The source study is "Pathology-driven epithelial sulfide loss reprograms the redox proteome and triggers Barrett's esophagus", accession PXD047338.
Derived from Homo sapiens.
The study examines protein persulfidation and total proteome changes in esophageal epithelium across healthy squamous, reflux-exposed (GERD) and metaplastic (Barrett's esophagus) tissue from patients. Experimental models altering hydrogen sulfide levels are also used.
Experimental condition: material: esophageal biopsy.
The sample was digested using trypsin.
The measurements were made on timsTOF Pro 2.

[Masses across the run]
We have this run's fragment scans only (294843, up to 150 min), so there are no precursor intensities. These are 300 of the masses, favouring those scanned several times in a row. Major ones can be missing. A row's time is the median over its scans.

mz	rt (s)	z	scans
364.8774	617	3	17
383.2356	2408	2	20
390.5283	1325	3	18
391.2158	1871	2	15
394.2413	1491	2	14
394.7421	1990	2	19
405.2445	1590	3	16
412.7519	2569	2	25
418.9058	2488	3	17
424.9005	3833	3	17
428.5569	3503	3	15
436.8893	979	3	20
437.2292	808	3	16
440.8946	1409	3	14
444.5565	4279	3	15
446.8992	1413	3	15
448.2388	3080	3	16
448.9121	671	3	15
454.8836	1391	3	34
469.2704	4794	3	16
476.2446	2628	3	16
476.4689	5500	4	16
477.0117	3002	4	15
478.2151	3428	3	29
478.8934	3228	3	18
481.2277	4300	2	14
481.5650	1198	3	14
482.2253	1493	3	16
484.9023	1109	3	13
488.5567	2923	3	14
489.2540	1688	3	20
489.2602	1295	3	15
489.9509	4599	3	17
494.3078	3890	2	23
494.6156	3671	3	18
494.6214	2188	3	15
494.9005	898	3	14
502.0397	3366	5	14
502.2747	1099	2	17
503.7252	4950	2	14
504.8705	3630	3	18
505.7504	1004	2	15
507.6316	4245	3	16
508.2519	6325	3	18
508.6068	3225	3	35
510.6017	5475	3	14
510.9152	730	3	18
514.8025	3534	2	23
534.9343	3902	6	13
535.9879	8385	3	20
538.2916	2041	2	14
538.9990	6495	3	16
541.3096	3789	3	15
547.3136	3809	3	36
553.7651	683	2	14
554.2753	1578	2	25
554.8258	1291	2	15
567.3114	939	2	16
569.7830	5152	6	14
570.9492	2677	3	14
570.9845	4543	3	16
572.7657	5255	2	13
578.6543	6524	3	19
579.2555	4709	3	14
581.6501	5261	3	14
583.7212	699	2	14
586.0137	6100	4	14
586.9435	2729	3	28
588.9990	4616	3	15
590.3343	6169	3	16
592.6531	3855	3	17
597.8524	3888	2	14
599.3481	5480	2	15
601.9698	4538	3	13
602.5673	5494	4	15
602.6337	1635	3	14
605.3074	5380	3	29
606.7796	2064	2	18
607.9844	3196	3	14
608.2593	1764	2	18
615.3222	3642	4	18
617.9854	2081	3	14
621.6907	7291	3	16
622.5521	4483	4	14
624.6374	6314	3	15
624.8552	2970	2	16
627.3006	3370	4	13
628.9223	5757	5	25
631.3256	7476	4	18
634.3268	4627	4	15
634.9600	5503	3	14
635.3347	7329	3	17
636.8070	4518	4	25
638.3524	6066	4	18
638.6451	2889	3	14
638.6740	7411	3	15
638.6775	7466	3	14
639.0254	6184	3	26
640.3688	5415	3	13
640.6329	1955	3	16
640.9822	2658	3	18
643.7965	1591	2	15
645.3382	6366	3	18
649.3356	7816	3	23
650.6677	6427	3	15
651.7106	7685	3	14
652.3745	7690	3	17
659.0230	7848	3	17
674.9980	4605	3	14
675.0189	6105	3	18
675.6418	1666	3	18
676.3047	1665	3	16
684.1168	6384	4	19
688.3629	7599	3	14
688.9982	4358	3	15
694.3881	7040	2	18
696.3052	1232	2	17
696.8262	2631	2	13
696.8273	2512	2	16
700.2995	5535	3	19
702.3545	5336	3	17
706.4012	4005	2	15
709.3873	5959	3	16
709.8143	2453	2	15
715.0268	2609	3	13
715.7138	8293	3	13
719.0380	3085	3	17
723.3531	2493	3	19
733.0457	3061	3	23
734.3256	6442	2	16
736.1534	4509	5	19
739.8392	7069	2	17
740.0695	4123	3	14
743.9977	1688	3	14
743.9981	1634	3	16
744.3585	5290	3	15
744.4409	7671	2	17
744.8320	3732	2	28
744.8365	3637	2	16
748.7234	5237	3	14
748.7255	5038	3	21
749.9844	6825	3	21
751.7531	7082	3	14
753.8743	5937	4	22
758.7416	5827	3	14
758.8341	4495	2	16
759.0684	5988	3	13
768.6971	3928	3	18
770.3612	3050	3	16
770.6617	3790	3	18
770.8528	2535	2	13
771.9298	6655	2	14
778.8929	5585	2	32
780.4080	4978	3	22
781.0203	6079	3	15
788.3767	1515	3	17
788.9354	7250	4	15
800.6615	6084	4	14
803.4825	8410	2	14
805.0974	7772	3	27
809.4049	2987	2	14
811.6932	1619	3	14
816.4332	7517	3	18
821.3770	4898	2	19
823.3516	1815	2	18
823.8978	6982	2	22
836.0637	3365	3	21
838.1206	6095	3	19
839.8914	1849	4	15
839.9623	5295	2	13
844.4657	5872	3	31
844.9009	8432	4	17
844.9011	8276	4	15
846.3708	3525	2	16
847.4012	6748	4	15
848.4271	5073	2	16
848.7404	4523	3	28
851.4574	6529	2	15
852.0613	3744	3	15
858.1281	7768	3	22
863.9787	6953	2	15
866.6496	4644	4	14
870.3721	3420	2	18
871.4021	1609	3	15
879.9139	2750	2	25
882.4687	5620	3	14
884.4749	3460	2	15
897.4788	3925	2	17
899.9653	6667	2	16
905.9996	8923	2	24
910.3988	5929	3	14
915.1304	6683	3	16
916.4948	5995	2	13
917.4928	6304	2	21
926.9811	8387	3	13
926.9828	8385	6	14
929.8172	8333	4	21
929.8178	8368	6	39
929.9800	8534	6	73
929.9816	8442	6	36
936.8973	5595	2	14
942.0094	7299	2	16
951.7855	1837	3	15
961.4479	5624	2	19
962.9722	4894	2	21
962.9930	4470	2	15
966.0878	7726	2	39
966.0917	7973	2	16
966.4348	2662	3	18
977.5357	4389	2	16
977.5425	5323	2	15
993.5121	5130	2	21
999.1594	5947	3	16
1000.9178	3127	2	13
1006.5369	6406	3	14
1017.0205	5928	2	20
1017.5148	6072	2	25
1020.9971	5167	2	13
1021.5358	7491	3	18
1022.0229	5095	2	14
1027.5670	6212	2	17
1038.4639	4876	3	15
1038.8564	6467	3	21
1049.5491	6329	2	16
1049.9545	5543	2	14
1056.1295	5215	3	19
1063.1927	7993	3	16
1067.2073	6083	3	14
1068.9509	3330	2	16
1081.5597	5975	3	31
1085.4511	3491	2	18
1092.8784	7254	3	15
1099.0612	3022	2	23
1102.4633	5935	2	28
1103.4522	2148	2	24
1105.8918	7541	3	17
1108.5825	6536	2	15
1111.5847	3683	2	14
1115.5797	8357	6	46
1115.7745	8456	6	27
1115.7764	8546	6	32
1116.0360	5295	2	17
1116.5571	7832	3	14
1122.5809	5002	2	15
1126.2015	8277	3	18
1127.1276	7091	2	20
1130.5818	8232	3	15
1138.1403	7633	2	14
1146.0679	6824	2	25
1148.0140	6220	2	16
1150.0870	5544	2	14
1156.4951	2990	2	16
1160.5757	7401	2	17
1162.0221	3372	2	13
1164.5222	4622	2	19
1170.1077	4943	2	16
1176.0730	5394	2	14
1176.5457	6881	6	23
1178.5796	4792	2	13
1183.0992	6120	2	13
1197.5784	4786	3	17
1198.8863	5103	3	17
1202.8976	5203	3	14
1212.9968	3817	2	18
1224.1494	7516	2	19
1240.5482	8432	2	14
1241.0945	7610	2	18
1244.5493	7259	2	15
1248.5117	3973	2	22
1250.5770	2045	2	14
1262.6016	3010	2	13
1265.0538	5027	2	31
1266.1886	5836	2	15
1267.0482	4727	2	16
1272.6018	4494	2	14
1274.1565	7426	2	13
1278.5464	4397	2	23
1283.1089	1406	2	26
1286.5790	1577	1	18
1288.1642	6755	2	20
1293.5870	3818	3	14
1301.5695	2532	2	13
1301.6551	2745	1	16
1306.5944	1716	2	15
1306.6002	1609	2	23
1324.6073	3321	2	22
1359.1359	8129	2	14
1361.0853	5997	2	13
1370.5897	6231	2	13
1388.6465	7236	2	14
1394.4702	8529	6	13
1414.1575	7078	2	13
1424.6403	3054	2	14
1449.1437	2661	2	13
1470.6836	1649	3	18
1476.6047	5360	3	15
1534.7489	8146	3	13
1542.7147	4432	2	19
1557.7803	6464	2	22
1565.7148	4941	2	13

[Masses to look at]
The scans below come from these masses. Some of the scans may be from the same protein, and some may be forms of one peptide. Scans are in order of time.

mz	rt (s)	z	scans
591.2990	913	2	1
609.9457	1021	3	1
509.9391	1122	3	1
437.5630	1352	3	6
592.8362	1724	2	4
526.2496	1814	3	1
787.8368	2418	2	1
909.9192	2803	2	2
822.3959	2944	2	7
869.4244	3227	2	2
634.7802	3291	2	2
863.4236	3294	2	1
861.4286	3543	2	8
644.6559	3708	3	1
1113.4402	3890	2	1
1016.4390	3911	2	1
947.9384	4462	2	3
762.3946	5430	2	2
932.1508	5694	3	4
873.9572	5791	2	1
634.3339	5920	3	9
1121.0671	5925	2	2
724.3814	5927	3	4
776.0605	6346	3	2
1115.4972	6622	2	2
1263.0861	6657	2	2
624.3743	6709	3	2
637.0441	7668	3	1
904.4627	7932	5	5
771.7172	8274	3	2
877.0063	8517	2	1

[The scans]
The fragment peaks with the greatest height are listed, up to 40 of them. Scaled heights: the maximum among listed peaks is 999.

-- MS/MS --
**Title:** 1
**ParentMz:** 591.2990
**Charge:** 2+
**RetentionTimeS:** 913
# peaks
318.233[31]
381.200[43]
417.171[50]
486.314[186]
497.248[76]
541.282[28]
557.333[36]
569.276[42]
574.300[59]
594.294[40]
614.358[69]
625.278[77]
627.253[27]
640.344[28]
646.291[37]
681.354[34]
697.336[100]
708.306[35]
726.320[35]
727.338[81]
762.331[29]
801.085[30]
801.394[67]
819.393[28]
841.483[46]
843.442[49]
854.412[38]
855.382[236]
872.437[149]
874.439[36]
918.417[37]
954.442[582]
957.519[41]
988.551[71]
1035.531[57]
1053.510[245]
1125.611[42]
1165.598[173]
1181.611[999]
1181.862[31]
Candidate peptides:
1) KVVETEDAYK	high, 99%
Protein: Ras-related protein Rab-35 (RAB35, Q15286)
Peak identities:
625.278	y5
726.320	y6
855.382	y7
954.442	y8
1053.510	y9
557.333	b5
801.394	b7
872.437	b8
708.306	y6-H2O
854.412	b8-H2O
1181.611	parent

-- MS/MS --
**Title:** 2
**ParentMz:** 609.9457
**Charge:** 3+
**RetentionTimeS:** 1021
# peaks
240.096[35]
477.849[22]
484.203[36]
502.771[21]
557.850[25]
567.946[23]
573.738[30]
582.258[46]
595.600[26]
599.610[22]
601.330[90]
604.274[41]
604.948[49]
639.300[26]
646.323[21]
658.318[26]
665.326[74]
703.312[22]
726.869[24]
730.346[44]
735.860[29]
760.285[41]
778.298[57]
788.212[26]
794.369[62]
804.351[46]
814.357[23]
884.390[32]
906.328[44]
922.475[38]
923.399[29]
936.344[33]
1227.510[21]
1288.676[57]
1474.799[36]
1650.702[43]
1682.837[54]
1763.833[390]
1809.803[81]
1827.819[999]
Candidate peptides:
1) RM(ox)EDETQKELETM(ox)R	fairly high, 90%
Protein: Phosphatidylinositol transfer protein beta isoform (PITPNB, P48739)
Peak identities:
665.326	y5
794.369	y6
922.475	y7
778.298	b6
582.258	b9++
703.312	b11++
601.330	y5-CH4SO
760.285	b6-H2O
573.738	b9-NH3++
604.274	parent-NH3+++
1827.819	parent

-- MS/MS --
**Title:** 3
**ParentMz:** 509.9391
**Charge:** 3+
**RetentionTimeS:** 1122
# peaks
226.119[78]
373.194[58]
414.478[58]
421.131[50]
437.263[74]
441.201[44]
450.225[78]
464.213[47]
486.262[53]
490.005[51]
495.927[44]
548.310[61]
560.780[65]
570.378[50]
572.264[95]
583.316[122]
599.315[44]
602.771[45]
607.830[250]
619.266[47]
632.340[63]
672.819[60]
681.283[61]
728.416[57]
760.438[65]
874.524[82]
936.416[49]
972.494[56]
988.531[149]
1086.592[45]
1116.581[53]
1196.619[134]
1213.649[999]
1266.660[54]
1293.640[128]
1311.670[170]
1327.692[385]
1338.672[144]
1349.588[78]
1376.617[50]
Candidate peptides:
1) SLNPQDIKENNKK	high, 99%
Protein: EH domain-binding protein 1 (EHBP1, Q8NDI1)
Peak identities:
632.340	y5
760.438	y6
437.263	y7++
988.531	y8
1116.581	y9
1213.649	y10
1327.692	y11
486.262	y4-NH3
1196.619	y10-NH3
226.119	internal-PQ

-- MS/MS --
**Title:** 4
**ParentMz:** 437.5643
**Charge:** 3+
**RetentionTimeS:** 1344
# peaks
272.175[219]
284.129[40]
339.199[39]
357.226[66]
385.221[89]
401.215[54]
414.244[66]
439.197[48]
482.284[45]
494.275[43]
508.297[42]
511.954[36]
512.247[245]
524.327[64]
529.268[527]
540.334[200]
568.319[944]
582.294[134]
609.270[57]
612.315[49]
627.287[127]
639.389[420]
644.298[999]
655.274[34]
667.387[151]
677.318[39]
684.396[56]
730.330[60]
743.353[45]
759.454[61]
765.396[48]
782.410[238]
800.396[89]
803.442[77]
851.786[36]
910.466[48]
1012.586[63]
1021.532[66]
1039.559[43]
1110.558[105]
Candidate peptides:
1) SLRPGGDAREPR	fairly high, 85%
Protein: Isoform 2 of Disks large homolog 3 (DLG3, Q92796-2)
Peak identities:
272.175	y2
401.215	y3
800.396	y7
1110.558	y10
357.226	b3
568.319	b6
494.275	b5-NH3
1021.532	b10-H2O

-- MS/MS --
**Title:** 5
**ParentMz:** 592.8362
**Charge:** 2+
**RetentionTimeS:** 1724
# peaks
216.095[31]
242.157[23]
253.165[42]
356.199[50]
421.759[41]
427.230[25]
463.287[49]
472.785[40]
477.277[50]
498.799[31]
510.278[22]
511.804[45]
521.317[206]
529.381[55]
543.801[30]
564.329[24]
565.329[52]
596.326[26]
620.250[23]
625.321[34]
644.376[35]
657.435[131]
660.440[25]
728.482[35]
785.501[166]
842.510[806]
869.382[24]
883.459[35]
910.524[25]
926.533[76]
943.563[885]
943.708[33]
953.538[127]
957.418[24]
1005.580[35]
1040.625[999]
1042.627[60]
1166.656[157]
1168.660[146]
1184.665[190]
Candidate peptides:
1) GSPTGGAQLLKR	high, 99%
Protein: Ribosomal RNA processing protein 1 homolog B (RRP1B, Q14684)
Peak identities:
529.381	y4
657.435	y5
728.482	y6
785.501	y7
842.510	y8
421.759	y8++
943.563	y9
1040.625	y10
564.329	y11++
926.533	y9-NH3
463.287	y9-H2O++
511.804	y10-H2O++
1184.665	parent

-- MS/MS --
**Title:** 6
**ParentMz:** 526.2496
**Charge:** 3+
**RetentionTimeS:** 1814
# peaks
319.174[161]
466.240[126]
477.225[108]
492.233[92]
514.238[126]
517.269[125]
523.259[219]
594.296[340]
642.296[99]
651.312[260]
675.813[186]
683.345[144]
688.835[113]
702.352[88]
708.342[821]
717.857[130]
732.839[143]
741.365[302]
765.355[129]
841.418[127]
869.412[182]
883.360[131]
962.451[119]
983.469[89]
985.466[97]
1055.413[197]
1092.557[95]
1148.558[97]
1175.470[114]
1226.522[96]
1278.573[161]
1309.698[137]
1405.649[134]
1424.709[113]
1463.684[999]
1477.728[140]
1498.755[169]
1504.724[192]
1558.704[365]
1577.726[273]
Candidate peptides: unidentified

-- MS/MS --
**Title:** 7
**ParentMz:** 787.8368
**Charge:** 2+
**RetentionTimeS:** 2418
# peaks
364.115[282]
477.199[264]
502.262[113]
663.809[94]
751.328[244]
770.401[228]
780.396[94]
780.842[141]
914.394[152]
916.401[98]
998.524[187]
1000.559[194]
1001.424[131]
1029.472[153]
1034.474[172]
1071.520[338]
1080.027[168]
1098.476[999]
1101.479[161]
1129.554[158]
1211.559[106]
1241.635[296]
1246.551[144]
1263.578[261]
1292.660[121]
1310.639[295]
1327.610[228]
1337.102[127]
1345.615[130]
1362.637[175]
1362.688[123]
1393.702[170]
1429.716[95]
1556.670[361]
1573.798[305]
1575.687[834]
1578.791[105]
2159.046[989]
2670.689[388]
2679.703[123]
Candidate peptides:
1) M(ox)SELPSYGEM(ox)AAEK	fairly high, 90%
Protein: EH domain-binding protein 1 (EHBP1, Q8NDI1)
Peak identities:
751.328	y7
914.394	y8
1001.424	y9
1098.476	y10
1211.559	y11
364.115	b3
477.199	b4
1034.474	y10-CH4SO

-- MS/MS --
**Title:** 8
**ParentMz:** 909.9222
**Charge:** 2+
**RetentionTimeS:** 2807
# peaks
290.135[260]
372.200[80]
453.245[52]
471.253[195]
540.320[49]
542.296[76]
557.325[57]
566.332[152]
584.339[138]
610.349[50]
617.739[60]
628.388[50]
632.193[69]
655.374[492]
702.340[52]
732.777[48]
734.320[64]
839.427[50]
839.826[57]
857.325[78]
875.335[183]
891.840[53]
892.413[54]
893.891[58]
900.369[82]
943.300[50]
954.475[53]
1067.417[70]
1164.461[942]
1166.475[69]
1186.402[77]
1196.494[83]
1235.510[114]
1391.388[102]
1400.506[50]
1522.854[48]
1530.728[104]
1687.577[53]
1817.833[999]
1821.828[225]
Candidate peptides:
1) GATAAVLAPDSSNASSEPSS	fairly high, 90%
Protein: Selenide, water dikinase 2 (SEPHS2, Q99611)
Peak identities:
290.135	y3
1067.417	y11
1164.461	y12
1235.510	y13
471.253	b6
584.339	b7
655.374	b8
954.475	b11
453.245	b6-H2O
566.332	b7-H2O

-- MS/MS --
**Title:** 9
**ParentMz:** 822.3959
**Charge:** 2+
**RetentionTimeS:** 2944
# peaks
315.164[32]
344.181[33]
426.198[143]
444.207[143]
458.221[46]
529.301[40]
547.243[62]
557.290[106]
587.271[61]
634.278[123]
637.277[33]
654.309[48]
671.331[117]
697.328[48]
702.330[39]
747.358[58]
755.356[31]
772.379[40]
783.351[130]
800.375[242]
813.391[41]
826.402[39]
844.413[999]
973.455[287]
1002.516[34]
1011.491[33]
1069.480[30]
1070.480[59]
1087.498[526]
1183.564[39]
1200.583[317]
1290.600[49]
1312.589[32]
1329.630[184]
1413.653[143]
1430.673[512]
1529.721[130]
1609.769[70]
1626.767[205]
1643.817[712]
Candidate peptides:
1) NVTELNEPLSNEER	high, 99%
Protein: 14-3-3 protein gamma (YWHAG, P61981)
Peak identities:
547.243	y4
634.278	y5
747.358	y6
844.413	y7
973.455	y8
1087.498	y9
1200.583	y10
1329.630	y11
1430.673	y12
1529.721	y13
315.164	b3
444.207	b4
557.290	b5
671.331	b6
800.375	b7
826.402	y7-H2O
1069.480	y9-H2O
1070.480	y9-NH3
1183.564	y10-NH3
1312.589	y11-NH3
1413.653	y12-NH3
426.198	b4-H2O
654.309	b6-NH3
783.351	b7-NH3
772.379	a7
813.391	parent-H2O++
344.181	internal-TEL
458.221	internal-TELN

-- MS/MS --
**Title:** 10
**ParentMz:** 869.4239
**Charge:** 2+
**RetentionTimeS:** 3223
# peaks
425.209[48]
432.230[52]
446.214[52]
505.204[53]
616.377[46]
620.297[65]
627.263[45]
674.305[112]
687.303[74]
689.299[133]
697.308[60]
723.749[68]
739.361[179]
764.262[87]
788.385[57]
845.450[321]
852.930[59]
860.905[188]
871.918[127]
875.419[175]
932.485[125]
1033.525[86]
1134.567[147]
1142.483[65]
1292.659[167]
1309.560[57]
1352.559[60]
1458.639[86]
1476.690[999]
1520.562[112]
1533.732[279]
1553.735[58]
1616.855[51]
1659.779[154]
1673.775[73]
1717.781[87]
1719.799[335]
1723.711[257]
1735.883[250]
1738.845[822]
Candidate peptides:
1) VSGW(ox)GTTTSPQVNYPK	very low, 35%
Protein: Kallikrein-13 (KLK13, Q9UKR3), if the peptide is right
Peak identities:
845.450	y7
932.485	y8
1033.525	y9
1134.567	y10
1292.659	y12
739.361	y13-NH3++
1533.732	y14-H2O
687.303	b7-H2O
1476.690	b14-H2O
860.905	parent-NH3++

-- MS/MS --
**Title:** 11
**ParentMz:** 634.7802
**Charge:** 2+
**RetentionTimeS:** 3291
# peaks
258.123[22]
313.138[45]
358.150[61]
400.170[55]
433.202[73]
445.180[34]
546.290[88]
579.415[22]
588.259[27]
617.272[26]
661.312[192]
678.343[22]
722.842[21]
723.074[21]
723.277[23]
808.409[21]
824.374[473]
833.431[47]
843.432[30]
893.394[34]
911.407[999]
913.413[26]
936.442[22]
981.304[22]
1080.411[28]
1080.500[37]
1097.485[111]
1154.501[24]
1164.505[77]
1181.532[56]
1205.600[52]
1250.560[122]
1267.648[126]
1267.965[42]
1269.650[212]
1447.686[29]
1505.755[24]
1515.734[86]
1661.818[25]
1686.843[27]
Candidate peptides:
1) NGWSYDIEER	high, 99%
Protein: NADH dehydrogenase [ubiquinone] iron-sulfur protein 4, mitochondrial (NDUFS4, O43181)
Peak identities:
433.202	y3
546.290	y4
661.312	y5
824.374	y6
911.407	y7
1097.485	y8
1154.501	y9
358.150	b3
445.180	b4
723.277	b6
893.394	y7-H2O

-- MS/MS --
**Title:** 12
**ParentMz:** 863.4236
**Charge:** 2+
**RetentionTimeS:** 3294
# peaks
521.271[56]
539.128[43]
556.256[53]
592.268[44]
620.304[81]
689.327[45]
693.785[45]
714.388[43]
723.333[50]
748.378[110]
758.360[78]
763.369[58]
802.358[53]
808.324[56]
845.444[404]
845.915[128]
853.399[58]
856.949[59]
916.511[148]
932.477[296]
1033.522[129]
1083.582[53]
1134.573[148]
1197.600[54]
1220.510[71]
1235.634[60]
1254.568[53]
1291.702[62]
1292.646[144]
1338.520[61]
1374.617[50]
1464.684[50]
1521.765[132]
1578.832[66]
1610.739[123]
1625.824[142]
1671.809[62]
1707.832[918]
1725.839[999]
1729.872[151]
Candidate peptides:
1) VSGW(kyn)GTTTSPQVNYPK	very low, 35%
Protein: Kallikrein-13 (KLK13, Q9UKR3), if the peptide is right
Peak identities:
521.271	y4
845.444	y7
932.477	y8
1033.522	y9
1134.573	y10
1235.634	y11
1292.646	y12
592.268	b6
1464.684	b14-H2O
1725.839	parent

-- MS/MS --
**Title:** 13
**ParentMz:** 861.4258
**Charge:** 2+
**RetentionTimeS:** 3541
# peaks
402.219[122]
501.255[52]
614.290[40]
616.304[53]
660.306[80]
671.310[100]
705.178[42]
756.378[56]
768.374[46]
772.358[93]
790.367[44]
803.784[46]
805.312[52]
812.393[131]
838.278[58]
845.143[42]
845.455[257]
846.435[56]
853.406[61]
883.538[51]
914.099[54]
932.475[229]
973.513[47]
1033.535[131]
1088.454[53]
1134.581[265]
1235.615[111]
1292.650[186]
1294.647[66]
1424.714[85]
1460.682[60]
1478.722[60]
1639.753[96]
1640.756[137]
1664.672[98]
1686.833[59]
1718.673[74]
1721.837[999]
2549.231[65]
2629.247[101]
Candidate peptides:
1) VSGWGTTTSPQVNYPK	high, 99%
Protein: Kallikrein-13 (KLK13, Q9UKR3)
Peak identities:
845.455	y7
932.475	y8
1033.535	y9
1134.581	y10
1235.615	y11
1292.650	y12
1478.722	y13
768.374	y14++
790.367	b8
671.310	b7-H2O
772.358	b8-H2O
1460.682	b14-H2O
1721.837	parent

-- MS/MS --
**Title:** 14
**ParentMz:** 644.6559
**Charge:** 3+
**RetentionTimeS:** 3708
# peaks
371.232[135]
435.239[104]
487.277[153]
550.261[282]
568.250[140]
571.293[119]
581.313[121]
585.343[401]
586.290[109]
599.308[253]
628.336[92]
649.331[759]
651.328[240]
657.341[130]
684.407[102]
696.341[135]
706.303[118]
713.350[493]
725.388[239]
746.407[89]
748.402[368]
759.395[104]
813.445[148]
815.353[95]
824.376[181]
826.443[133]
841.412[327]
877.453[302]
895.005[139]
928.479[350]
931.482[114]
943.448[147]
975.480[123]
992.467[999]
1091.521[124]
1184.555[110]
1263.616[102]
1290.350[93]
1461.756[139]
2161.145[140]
Candidate peptides:
1) LQQTQNQVDEVVDIM(ox)R	high, 99%
Protein: Vesicle-associated membrane protein 3 (VAMP3, Q15836)
Peak identities:
435.239	y3
550.261	y4
649.331	y5
748.402	y6
877.453	y7
992.467	y8
1091.521	y9
599.308	b5
713.350	b6
841.412	b7
1184.555	b10
813.445	y7-CH4SO
581.313	b5-H2O
696.341	b6-NH3
824.376	b7-NH3

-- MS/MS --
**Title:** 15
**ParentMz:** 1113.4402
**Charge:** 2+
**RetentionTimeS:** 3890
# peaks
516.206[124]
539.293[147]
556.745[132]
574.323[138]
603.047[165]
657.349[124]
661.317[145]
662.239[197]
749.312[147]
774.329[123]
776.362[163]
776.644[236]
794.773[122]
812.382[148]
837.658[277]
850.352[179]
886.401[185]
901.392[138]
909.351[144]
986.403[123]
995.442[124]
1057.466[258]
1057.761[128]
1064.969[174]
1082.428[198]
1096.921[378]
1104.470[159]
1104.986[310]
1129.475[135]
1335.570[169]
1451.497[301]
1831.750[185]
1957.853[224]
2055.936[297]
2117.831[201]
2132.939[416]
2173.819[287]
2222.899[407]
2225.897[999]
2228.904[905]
Candidate peptides:
1) DNLTLW(diox)TSDQQDDDGGEGNN	very low, 35%
Protein: 14-3-3 protein gamma (YWHAG, P61981), if the peptide is right
Peak identities:
662.239	y7
1451.497	y14
539.293	b5-H2O

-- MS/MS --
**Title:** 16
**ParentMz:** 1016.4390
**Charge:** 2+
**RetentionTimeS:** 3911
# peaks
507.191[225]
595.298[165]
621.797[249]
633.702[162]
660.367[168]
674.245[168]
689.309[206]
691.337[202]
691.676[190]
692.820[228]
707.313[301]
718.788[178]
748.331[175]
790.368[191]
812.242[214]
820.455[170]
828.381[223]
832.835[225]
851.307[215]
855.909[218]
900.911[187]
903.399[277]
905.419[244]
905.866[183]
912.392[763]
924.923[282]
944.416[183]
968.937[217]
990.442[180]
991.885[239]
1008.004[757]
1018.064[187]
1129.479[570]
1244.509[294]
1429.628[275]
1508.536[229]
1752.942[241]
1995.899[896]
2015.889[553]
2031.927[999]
Candidate peptides:
1) ELADVLM(ox)DPPM(ox)DDQPGEK	low, 60%
Protein: Rab GTPase-activating protein 1 (RABGAP1, Q9Y3P9), if the peptide is right
Peak identities:
1129.479	y10
1244.509	y11
903.399	b8

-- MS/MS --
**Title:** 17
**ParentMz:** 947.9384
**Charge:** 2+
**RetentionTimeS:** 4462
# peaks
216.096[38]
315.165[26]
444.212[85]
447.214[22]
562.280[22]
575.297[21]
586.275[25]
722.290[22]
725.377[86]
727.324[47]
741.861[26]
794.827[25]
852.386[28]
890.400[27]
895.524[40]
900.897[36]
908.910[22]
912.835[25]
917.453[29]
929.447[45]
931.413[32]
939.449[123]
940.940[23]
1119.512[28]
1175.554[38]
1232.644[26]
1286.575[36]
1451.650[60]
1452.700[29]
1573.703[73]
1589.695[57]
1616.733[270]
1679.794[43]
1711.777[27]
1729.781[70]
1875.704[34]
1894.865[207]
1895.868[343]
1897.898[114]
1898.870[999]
Candidate peptides:
1) SQVEPADYKADEDPALF	high, 99%
Protein: Phosphatidylinositol transfer protein beta isoform (PITPNB, P48739)
Peak identities:
562.280	y5
1451.650	y13
1679.794	y15
216.096	b2
315.165	b3
444.212	b4
727.324	b7
890.400	b8
1616.733	b15
1729.781	b16
1711.777	b16-H2O
1894.865	parent
1895.868	parent 13C

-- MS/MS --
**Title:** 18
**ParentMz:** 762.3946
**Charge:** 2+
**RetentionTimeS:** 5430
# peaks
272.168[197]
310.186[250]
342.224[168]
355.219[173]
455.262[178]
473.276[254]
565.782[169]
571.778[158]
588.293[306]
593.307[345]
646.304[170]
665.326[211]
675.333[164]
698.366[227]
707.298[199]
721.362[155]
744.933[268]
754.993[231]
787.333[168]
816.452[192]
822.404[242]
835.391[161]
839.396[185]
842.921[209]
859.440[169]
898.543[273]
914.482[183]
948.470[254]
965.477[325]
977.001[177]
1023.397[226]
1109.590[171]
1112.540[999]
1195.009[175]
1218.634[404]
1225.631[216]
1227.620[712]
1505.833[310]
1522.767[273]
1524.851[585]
Candidate peptides:
1) AGGLIYQLDSYAPR	fairly high, 90%
Protein: Trafficking protein particle complex subunit 4 (TRAPPC4, Q9Y296)
Peak identities:
272.168	y2
593.307	y5
1112.540	y9
1225.631	y10
698.366	y12++
816.452	b8

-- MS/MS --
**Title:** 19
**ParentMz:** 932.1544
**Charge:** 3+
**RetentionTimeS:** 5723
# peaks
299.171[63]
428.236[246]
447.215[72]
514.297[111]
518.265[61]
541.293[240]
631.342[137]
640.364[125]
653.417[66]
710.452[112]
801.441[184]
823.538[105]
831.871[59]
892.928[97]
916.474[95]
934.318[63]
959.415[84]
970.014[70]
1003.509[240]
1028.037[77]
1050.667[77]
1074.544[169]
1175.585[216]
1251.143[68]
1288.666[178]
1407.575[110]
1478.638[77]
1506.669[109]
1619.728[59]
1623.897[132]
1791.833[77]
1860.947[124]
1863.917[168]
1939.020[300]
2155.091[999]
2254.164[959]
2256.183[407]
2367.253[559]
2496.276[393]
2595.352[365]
Candidate peptides:
1) AQVEIVTDGEEP(ox)AEM(ox)IQVLGPKPALK	very low, 35%
Protein: Macrophage-capping protein (CAPG, P40121), if the peptide is right
Peak identities:
710.452	y7
823.538	y8
1050.667	y10
1623.897	y15
1939.020	y18
970.014	y18++
2155.091	y20
2254.164	y21
2367.253	y22
2496.276	y23
2595.352	y24
299.171	b3
541.293	b5
640.364	b6
1175.585	b22-NH3++

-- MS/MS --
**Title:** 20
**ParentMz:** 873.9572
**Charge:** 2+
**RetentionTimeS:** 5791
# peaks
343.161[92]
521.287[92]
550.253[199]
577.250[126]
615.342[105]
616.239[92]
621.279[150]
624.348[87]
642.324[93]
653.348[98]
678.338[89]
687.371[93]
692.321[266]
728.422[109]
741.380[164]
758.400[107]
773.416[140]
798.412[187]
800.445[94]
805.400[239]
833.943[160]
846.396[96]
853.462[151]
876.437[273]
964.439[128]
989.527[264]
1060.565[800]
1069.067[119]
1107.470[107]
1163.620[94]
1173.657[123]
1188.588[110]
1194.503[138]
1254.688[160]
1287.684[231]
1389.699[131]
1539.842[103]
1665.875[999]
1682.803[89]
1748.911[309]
Candidate peptides:
1) STTAVNLALALAANDSSK	high, 99%
Protein: Iron-sulfur cluster transfer protein NUBPL (NUBPL, Q8TB37)
Peak identities:
550.253	y5
621.279	y6
692.321	y7
805.400	y8
876.437	y9
989.527	y10
1060.565	y11
1173.657	y12
1287.684	y13
687.371	b7
758.400	b8
343.161	b4-H2O
741.380	b8-NH3
853.462	b9-H2O

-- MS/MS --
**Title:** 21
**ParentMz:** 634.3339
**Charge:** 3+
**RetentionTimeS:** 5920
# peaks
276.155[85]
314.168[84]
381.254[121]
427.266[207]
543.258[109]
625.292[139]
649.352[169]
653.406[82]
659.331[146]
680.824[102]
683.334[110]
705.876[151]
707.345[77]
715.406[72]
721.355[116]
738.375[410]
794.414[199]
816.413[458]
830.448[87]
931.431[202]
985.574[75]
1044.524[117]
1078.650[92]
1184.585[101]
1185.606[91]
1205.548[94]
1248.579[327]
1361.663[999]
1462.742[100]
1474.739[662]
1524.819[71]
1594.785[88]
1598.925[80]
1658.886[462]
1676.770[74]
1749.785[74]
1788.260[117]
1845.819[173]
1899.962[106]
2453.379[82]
Candidate peptides:
1) ELAILLGM(ox)LDPAEKDEK	high, 99%
Protein: Peroxiredoxin-6 (PRDX6, P30041)
Peak identities:
276.155	y2
816.413	y7
931.431	y8
1044.524	y9
1248.579	y11
1361.663	y12
1474.739	y13
794.414	y14++
1658.886	y15
314.168	b3
1184.585	y11-CH4SO

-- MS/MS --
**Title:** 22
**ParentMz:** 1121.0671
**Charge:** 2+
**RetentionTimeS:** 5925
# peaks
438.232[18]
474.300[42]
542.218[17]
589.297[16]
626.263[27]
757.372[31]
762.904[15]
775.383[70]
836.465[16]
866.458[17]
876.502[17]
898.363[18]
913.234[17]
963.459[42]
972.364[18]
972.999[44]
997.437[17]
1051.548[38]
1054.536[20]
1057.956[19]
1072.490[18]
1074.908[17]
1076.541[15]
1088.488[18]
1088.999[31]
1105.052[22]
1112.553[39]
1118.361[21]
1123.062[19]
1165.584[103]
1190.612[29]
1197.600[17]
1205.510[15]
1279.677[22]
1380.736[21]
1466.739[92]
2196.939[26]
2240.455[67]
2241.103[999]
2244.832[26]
Candidate peptides:
1) ISVSSDSVSTLNSEDFVLVSR	fairly high, 90%
Protein: Rab GTPase-activating protein 1 (RABGAP1, Q9Y3P9)
Peak identities:
474.300	y4
1051.548	y9
1165.584	y10
1466.739	y13
775.383	b8
963.459	b10
1076.541	b11
1190.612	b12
757.372	b8-H2O
1112.553	parent-NH3++

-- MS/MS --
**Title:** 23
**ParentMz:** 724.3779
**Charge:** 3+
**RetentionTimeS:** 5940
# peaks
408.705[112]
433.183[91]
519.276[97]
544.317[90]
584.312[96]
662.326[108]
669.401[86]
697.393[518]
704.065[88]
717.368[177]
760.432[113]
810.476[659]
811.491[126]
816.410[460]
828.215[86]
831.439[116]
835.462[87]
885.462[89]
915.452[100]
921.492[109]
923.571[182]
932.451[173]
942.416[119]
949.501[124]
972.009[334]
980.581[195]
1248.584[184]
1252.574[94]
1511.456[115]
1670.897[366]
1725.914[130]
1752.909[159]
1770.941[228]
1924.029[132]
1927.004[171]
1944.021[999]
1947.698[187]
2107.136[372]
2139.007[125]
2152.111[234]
Compared with scan 21, the neutral mass is about 270.13 Da heavier. The peaks in common include scan 21's y7 and y11. Moved by the same mass: that scan's b3 to 584.312 (b5 here).
Candidate peptides:
1) NRELAILLGM(ox)LDPAEKDEK	fairly high, 90%
Protein: Peroxiredoxin-6 (PRDX6, P30041)
Peak identities:
519.276	y4
816.410	y7
408.705	y7++
1248.584	y11
584.312	b5
697.393	b6
810.476	b7
923.571	b8
980.581	b9
669.401	a6

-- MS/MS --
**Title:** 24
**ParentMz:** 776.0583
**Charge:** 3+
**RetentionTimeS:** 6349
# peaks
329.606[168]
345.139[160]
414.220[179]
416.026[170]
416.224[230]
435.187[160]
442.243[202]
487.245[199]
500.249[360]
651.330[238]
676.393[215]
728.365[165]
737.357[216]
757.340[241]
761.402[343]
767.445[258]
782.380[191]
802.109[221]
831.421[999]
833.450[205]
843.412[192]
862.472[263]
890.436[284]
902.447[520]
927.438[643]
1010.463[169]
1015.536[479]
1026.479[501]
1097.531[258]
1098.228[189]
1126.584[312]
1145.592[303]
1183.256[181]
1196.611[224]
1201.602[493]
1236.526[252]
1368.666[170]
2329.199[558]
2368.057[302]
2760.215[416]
Candidate peptides:
1) GFKDTSQYVVGELAALENEQK	fairly high, 90%
Protein: EH domain-binding protein 1 (EHBP1, Q8NDI1)
Peak identities:
831.421	y7
902.447	y8
1015.536	y9
1201.602	y11
927.438	b8
1026.479	b9
500.249	y4-H2O
1126.584	y10-H2O

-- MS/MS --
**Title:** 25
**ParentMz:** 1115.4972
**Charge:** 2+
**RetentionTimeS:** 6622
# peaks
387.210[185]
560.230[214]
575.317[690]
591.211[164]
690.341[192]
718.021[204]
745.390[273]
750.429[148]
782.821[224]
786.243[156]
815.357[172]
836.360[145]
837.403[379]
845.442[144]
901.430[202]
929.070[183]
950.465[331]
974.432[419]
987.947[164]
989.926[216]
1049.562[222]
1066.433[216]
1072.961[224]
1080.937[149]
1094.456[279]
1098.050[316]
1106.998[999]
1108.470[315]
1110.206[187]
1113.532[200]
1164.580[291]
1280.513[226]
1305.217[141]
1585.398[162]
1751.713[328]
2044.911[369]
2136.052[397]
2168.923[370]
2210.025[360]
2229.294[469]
Candidate peptides:
1) SPVEM(ox)DEDFDVIFDPYAPK	fairly high, 90%
Protein: Supervillin (SVIL, O95425)
Peak identities:
575.317	y5
690.341	y6
837.403	y7
1049.562	y9
1164.580	y10
560.230	b5
1280.513	b11
1106.998	parent-NH3++

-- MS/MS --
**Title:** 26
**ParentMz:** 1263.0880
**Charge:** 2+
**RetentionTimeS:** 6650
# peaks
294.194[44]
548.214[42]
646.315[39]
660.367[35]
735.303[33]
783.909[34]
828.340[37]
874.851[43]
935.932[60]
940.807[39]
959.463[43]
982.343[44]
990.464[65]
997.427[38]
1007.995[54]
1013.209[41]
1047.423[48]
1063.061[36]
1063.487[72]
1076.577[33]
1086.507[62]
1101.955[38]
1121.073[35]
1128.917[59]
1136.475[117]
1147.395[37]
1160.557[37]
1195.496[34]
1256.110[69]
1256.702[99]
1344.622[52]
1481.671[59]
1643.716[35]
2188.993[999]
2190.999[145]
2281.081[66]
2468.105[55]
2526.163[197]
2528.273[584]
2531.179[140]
Candidate peptides:
1) GVFEAIVDQSPFVPEETM(ox)EEQK	low, 60%
Protein: Ribosomal RNA processing protein 1 homolog B (RRP1B, Q14684), if the peptide is right
Peak identities:
1136.475	y9
2468.105	y21

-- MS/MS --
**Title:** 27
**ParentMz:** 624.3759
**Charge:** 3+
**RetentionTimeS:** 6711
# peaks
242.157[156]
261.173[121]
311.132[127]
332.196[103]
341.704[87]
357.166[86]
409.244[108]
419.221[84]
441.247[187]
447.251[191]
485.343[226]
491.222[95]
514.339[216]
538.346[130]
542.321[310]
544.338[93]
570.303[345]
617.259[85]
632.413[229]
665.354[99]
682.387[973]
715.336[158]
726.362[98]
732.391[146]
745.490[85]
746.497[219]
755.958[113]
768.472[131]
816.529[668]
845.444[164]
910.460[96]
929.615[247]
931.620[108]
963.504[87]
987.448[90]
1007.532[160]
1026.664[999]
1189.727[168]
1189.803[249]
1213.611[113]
Candidate peptides:
1) LQQAQLYPIAIFIKPK	high, 99%
Protein: Isoform 2 of Disks large homolog 3 (DLG3, Q92796-2) (or a close relative)
Peak identities:
485.343	y4
632.413	y5
745.490	y6
816.529	y7
929.615	y8
1026.664	y9
1189.727	y10
441.247	b4
682.387	b6
845.444	b7
665.354	b6-NH3
332.196	internal-AIF

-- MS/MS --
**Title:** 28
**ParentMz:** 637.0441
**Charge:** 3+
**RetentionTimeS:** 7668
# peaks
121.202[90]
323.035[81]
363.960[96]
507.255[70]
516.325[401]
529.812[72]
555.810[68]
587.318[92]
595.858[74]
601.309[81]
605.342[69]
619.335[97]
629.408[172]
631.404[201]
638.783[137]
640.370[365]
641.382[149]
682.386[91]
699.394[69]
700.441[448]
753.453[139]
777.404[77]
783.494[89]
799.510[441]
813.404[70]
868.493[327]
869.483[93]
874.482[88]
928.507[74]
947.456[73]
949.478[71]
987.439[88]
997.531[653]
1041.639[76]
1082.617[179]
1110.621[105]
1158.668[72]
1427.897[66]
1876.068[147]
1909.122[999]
Candidate peptides:
1) REQLLLDELVALVNKR	high, 99%
Protein: EH domain-binding protein 1 (EHBP1, Q8NDI1)
Peak identities:
516.325	y4
629.408	y5
700.441	y6
799.510	y7
1041.639	y9
640.370	b5
753.453	b6
868.493	b7
997.531	b8
1110.621	b9
555.810	b9++
605.342	b10++
1082.617	a9
1909.122	parent

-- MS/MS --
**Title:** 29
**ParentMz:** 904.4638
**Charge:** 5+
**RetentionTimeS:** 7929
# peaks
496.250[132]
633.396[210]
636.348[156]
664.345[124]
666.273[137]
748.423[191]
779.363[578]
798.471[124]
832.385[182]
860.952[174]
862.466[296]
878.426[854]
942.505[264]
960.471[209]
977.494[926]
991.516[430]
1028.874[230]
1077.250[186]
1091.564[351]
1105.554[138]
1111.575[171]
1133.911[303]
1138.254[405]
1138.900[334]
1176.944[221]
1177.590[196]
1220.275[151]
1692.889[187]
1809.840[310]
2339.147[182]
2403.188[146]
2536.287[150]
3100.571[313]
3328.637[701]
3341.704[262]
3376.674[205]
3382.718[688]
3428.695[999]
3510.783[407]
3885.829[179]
Candidate peptides:
1) LGEHNIDVLEGNEQFINAAKIITHPNFNGNTLDNDIMLIK(carb)	very low, 25%
2) LGEHNIDVLEGNEQFINAAK(carb)IITHPNFNGNTLDNDIMLIK	very low, 10%
The site of the modification is ambiguous.
Protein: Trypsin (P00761, Sus scrofa), a common contaminant, if the peptide is right
Peak identities (first sequence):
3341.704	y29
664.345	b6
779.363	b7
878.426	b8
991.516	b9
1177.590	b11
3510.783	y31-NH3
636.348	a6

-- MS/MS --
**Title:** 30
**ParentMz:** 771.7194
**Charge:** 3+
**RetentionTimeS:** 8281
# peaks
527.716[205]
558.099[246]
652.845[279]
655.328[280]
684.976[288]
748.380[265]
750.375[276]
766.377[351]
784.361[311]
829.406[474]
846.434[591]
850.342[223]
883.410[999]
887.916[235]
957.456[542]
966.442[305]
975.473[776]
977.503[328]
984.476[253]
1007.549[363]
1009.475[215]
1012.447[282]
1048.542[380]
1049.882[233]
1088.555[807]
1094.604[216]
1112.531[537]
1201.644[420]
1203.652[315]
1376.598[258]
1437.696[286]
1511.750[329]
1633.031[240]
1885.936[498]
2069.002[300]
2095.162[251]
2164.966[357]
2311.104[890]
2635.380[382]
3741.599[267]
Candidate peptides:
1) AM(ox)PLPEEVTQILEENSDLIR	fairly high, 90%
Protein: Elongation factor-like GTPase 1 (EFL1, Q7Z2Z2)
Peak identities:
846.434	y7
975.473	y8
1088.555	y9
1201.644	y10
784.361	b7
883.410	b8
984.476	b9
1112.531	b10
829.406	y7-NH3
957.456	y8-H2O
966.442	b9-H2O

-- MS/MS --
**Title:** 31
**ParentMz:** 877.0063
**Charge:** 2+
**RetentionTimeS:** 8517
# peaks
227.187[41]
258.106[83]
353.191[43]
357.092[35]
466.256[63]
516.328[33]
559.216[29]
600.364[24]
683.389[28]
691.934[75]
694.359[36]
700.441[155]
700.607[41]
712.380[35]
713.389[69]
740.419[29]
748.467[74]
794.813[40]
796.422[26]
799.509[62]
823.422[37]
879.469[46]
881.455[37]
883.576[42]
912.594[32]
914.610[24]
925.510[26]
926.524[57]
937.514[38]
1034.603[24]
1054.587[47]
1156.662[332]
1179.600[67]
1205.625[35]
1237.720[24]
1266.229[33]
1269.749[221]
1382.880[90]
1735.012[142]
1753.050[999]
Against scan 28, the neutral mass is about 156.11 Da lighter. Shared peaks include that scan's y4, y6 and y7. Moved by the same mass: scan 28's b7 to 712.380 (b6 here).
Candidate peptides:
1) EQLLLDELVALVNKR	high, 99%
Protein: EH domain-binding protein 1 (EHBP1, Q8NDI1)
Peak identities:
516.328	y4
700.441	y6
799.509	y7
912.594	y8
1156.662	y10
1269.749	y11
691.934	y12++
748.467	y13++
258.106	b2
712.380	b6
1237.720	b11
466.256	b4-H2O
823.422	b7-H2O

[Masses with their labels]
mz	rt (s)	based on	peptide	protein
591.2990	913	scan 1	KVVETEDAYK	RAB35
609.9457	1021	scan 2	RM(ox)EDETQKELETM(ox)R	PITPNB
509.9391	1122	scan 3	SLNPQDIKENNKK	EHBP1
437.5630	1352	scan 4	SLRPGGDAREPR	DLG3
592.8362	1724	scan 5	GSPTGGAQLLKR	RRP1B
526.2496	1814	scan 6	unknown	-
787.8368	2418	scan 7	M(ox)SELPSYGEM(ox)AAEK	EHBP1
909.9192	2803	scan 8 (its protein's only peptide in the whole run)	GATAAVLAPDSSNASSEPSS	SEPHS2 (rests on one peptide)
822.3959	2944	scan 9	NVTELNEPLSNEER	YWHAG
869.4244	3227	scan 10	VSGW(ox)GTTTSPQVNYPK (only a guess)	KLK13, if the peptide is right
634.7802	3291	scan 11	NGWSYDIEER	NDUFS4
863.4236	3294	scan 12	VSGW(kyn)GTTTSPQVNYPK (only a guess)	KLK13, if the peptide is right
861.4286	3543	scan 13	VSGWGTTTSPQVNYPK	KLK13
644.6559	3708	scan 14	LQQTQNQVDEVVDIM(ox)R	VAMP3
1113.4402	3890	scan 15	DNLTLW(diox)TSDQQDDDGGEGNN (only a guess)	YWHAG, if the peptide is right
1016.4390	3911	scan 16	ELADVLM(ox)DPPM(ox)DDQPGEK (uncertain)	RABGAP1, if the peptide is right
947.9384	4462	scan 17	SQVEPADYKADEDPALF	PITPNB
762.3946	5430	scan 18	AGGLIYQLDSYAPR	TRAPPC4
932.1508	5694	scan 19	AQVEIVTDGEEP(ox)AEM(ox)IQVLGPKPALK (only a guess)	CAPG, if the peptide is right
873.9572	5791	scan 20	STTAVNLALALAANDSSK	NUBPL
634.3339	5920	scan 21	ELAILLGM(ox)LDPAEKDEK	PRDX6
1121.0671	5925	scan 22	ISVSSDSVSTLNSEDFVLVSR	RABGAP1
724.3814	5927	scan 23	NRELAILLGM(ox)LDPAEKDEK	PRDX6
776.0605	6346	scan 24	GFKDTSQYVVGELAALENEQK	EHBP1
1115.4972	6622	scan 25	SPVEM(ox)DEDFDVIFDPYAPK	SVIL
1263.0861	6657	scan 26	GVFEAIVDQSPFVPEETM(ox)EEQK (uncertain)	RRP1B, if the peptide is right
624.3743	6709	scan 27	LQQAQLYPIAIFIKPK	DLG3 (or a close relative)
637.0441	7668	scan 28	REQLLLDELVALVNKR	EHBP1
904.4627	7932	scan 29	LGEHNIDVLEGNEQFINAAKIITHPNFNGNTLDNDIMLIK(carb) (only a guess)	Trypsin (P00761) of Sus scrofa, a contaminant, if the peptide is right
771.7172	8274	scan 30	AM(ox)PLPEEVTQILEENSDLIR	EFL1
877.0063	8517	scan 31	EQLLLDELVALVNKR	EHBP1

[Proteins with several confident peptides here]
- Scans 2 and 17: 2 peptides of Phosphatidylinositol transfer protein beta isoform (PITPNB, P48739). These scans cover residues 147-163 and 245-258 of its 271 residues.
- Scans 3, 7, 24, 28 and 31: 5 peptides of EH domain-binding protein 1 (EHBP1, Q8NDI1). These scans cover residues 494-506, 882-895, 1066-1086 and 1174-1189 of its 1231 residues.
- Scans 4 and 27: 2 peptides of Isoform 2 of Disks large homolog 3 (DLG3, Q92796-2). These scans cover residues 37-48 and 426-441 of its 512 residues. 1 of the peptides could also come from a close relative.
- Scans 21 and 23: 2 peptides of Peroxiredoxin-6 (PRDX6, P30041). These scans cover residues 107-125 of its 224 residues.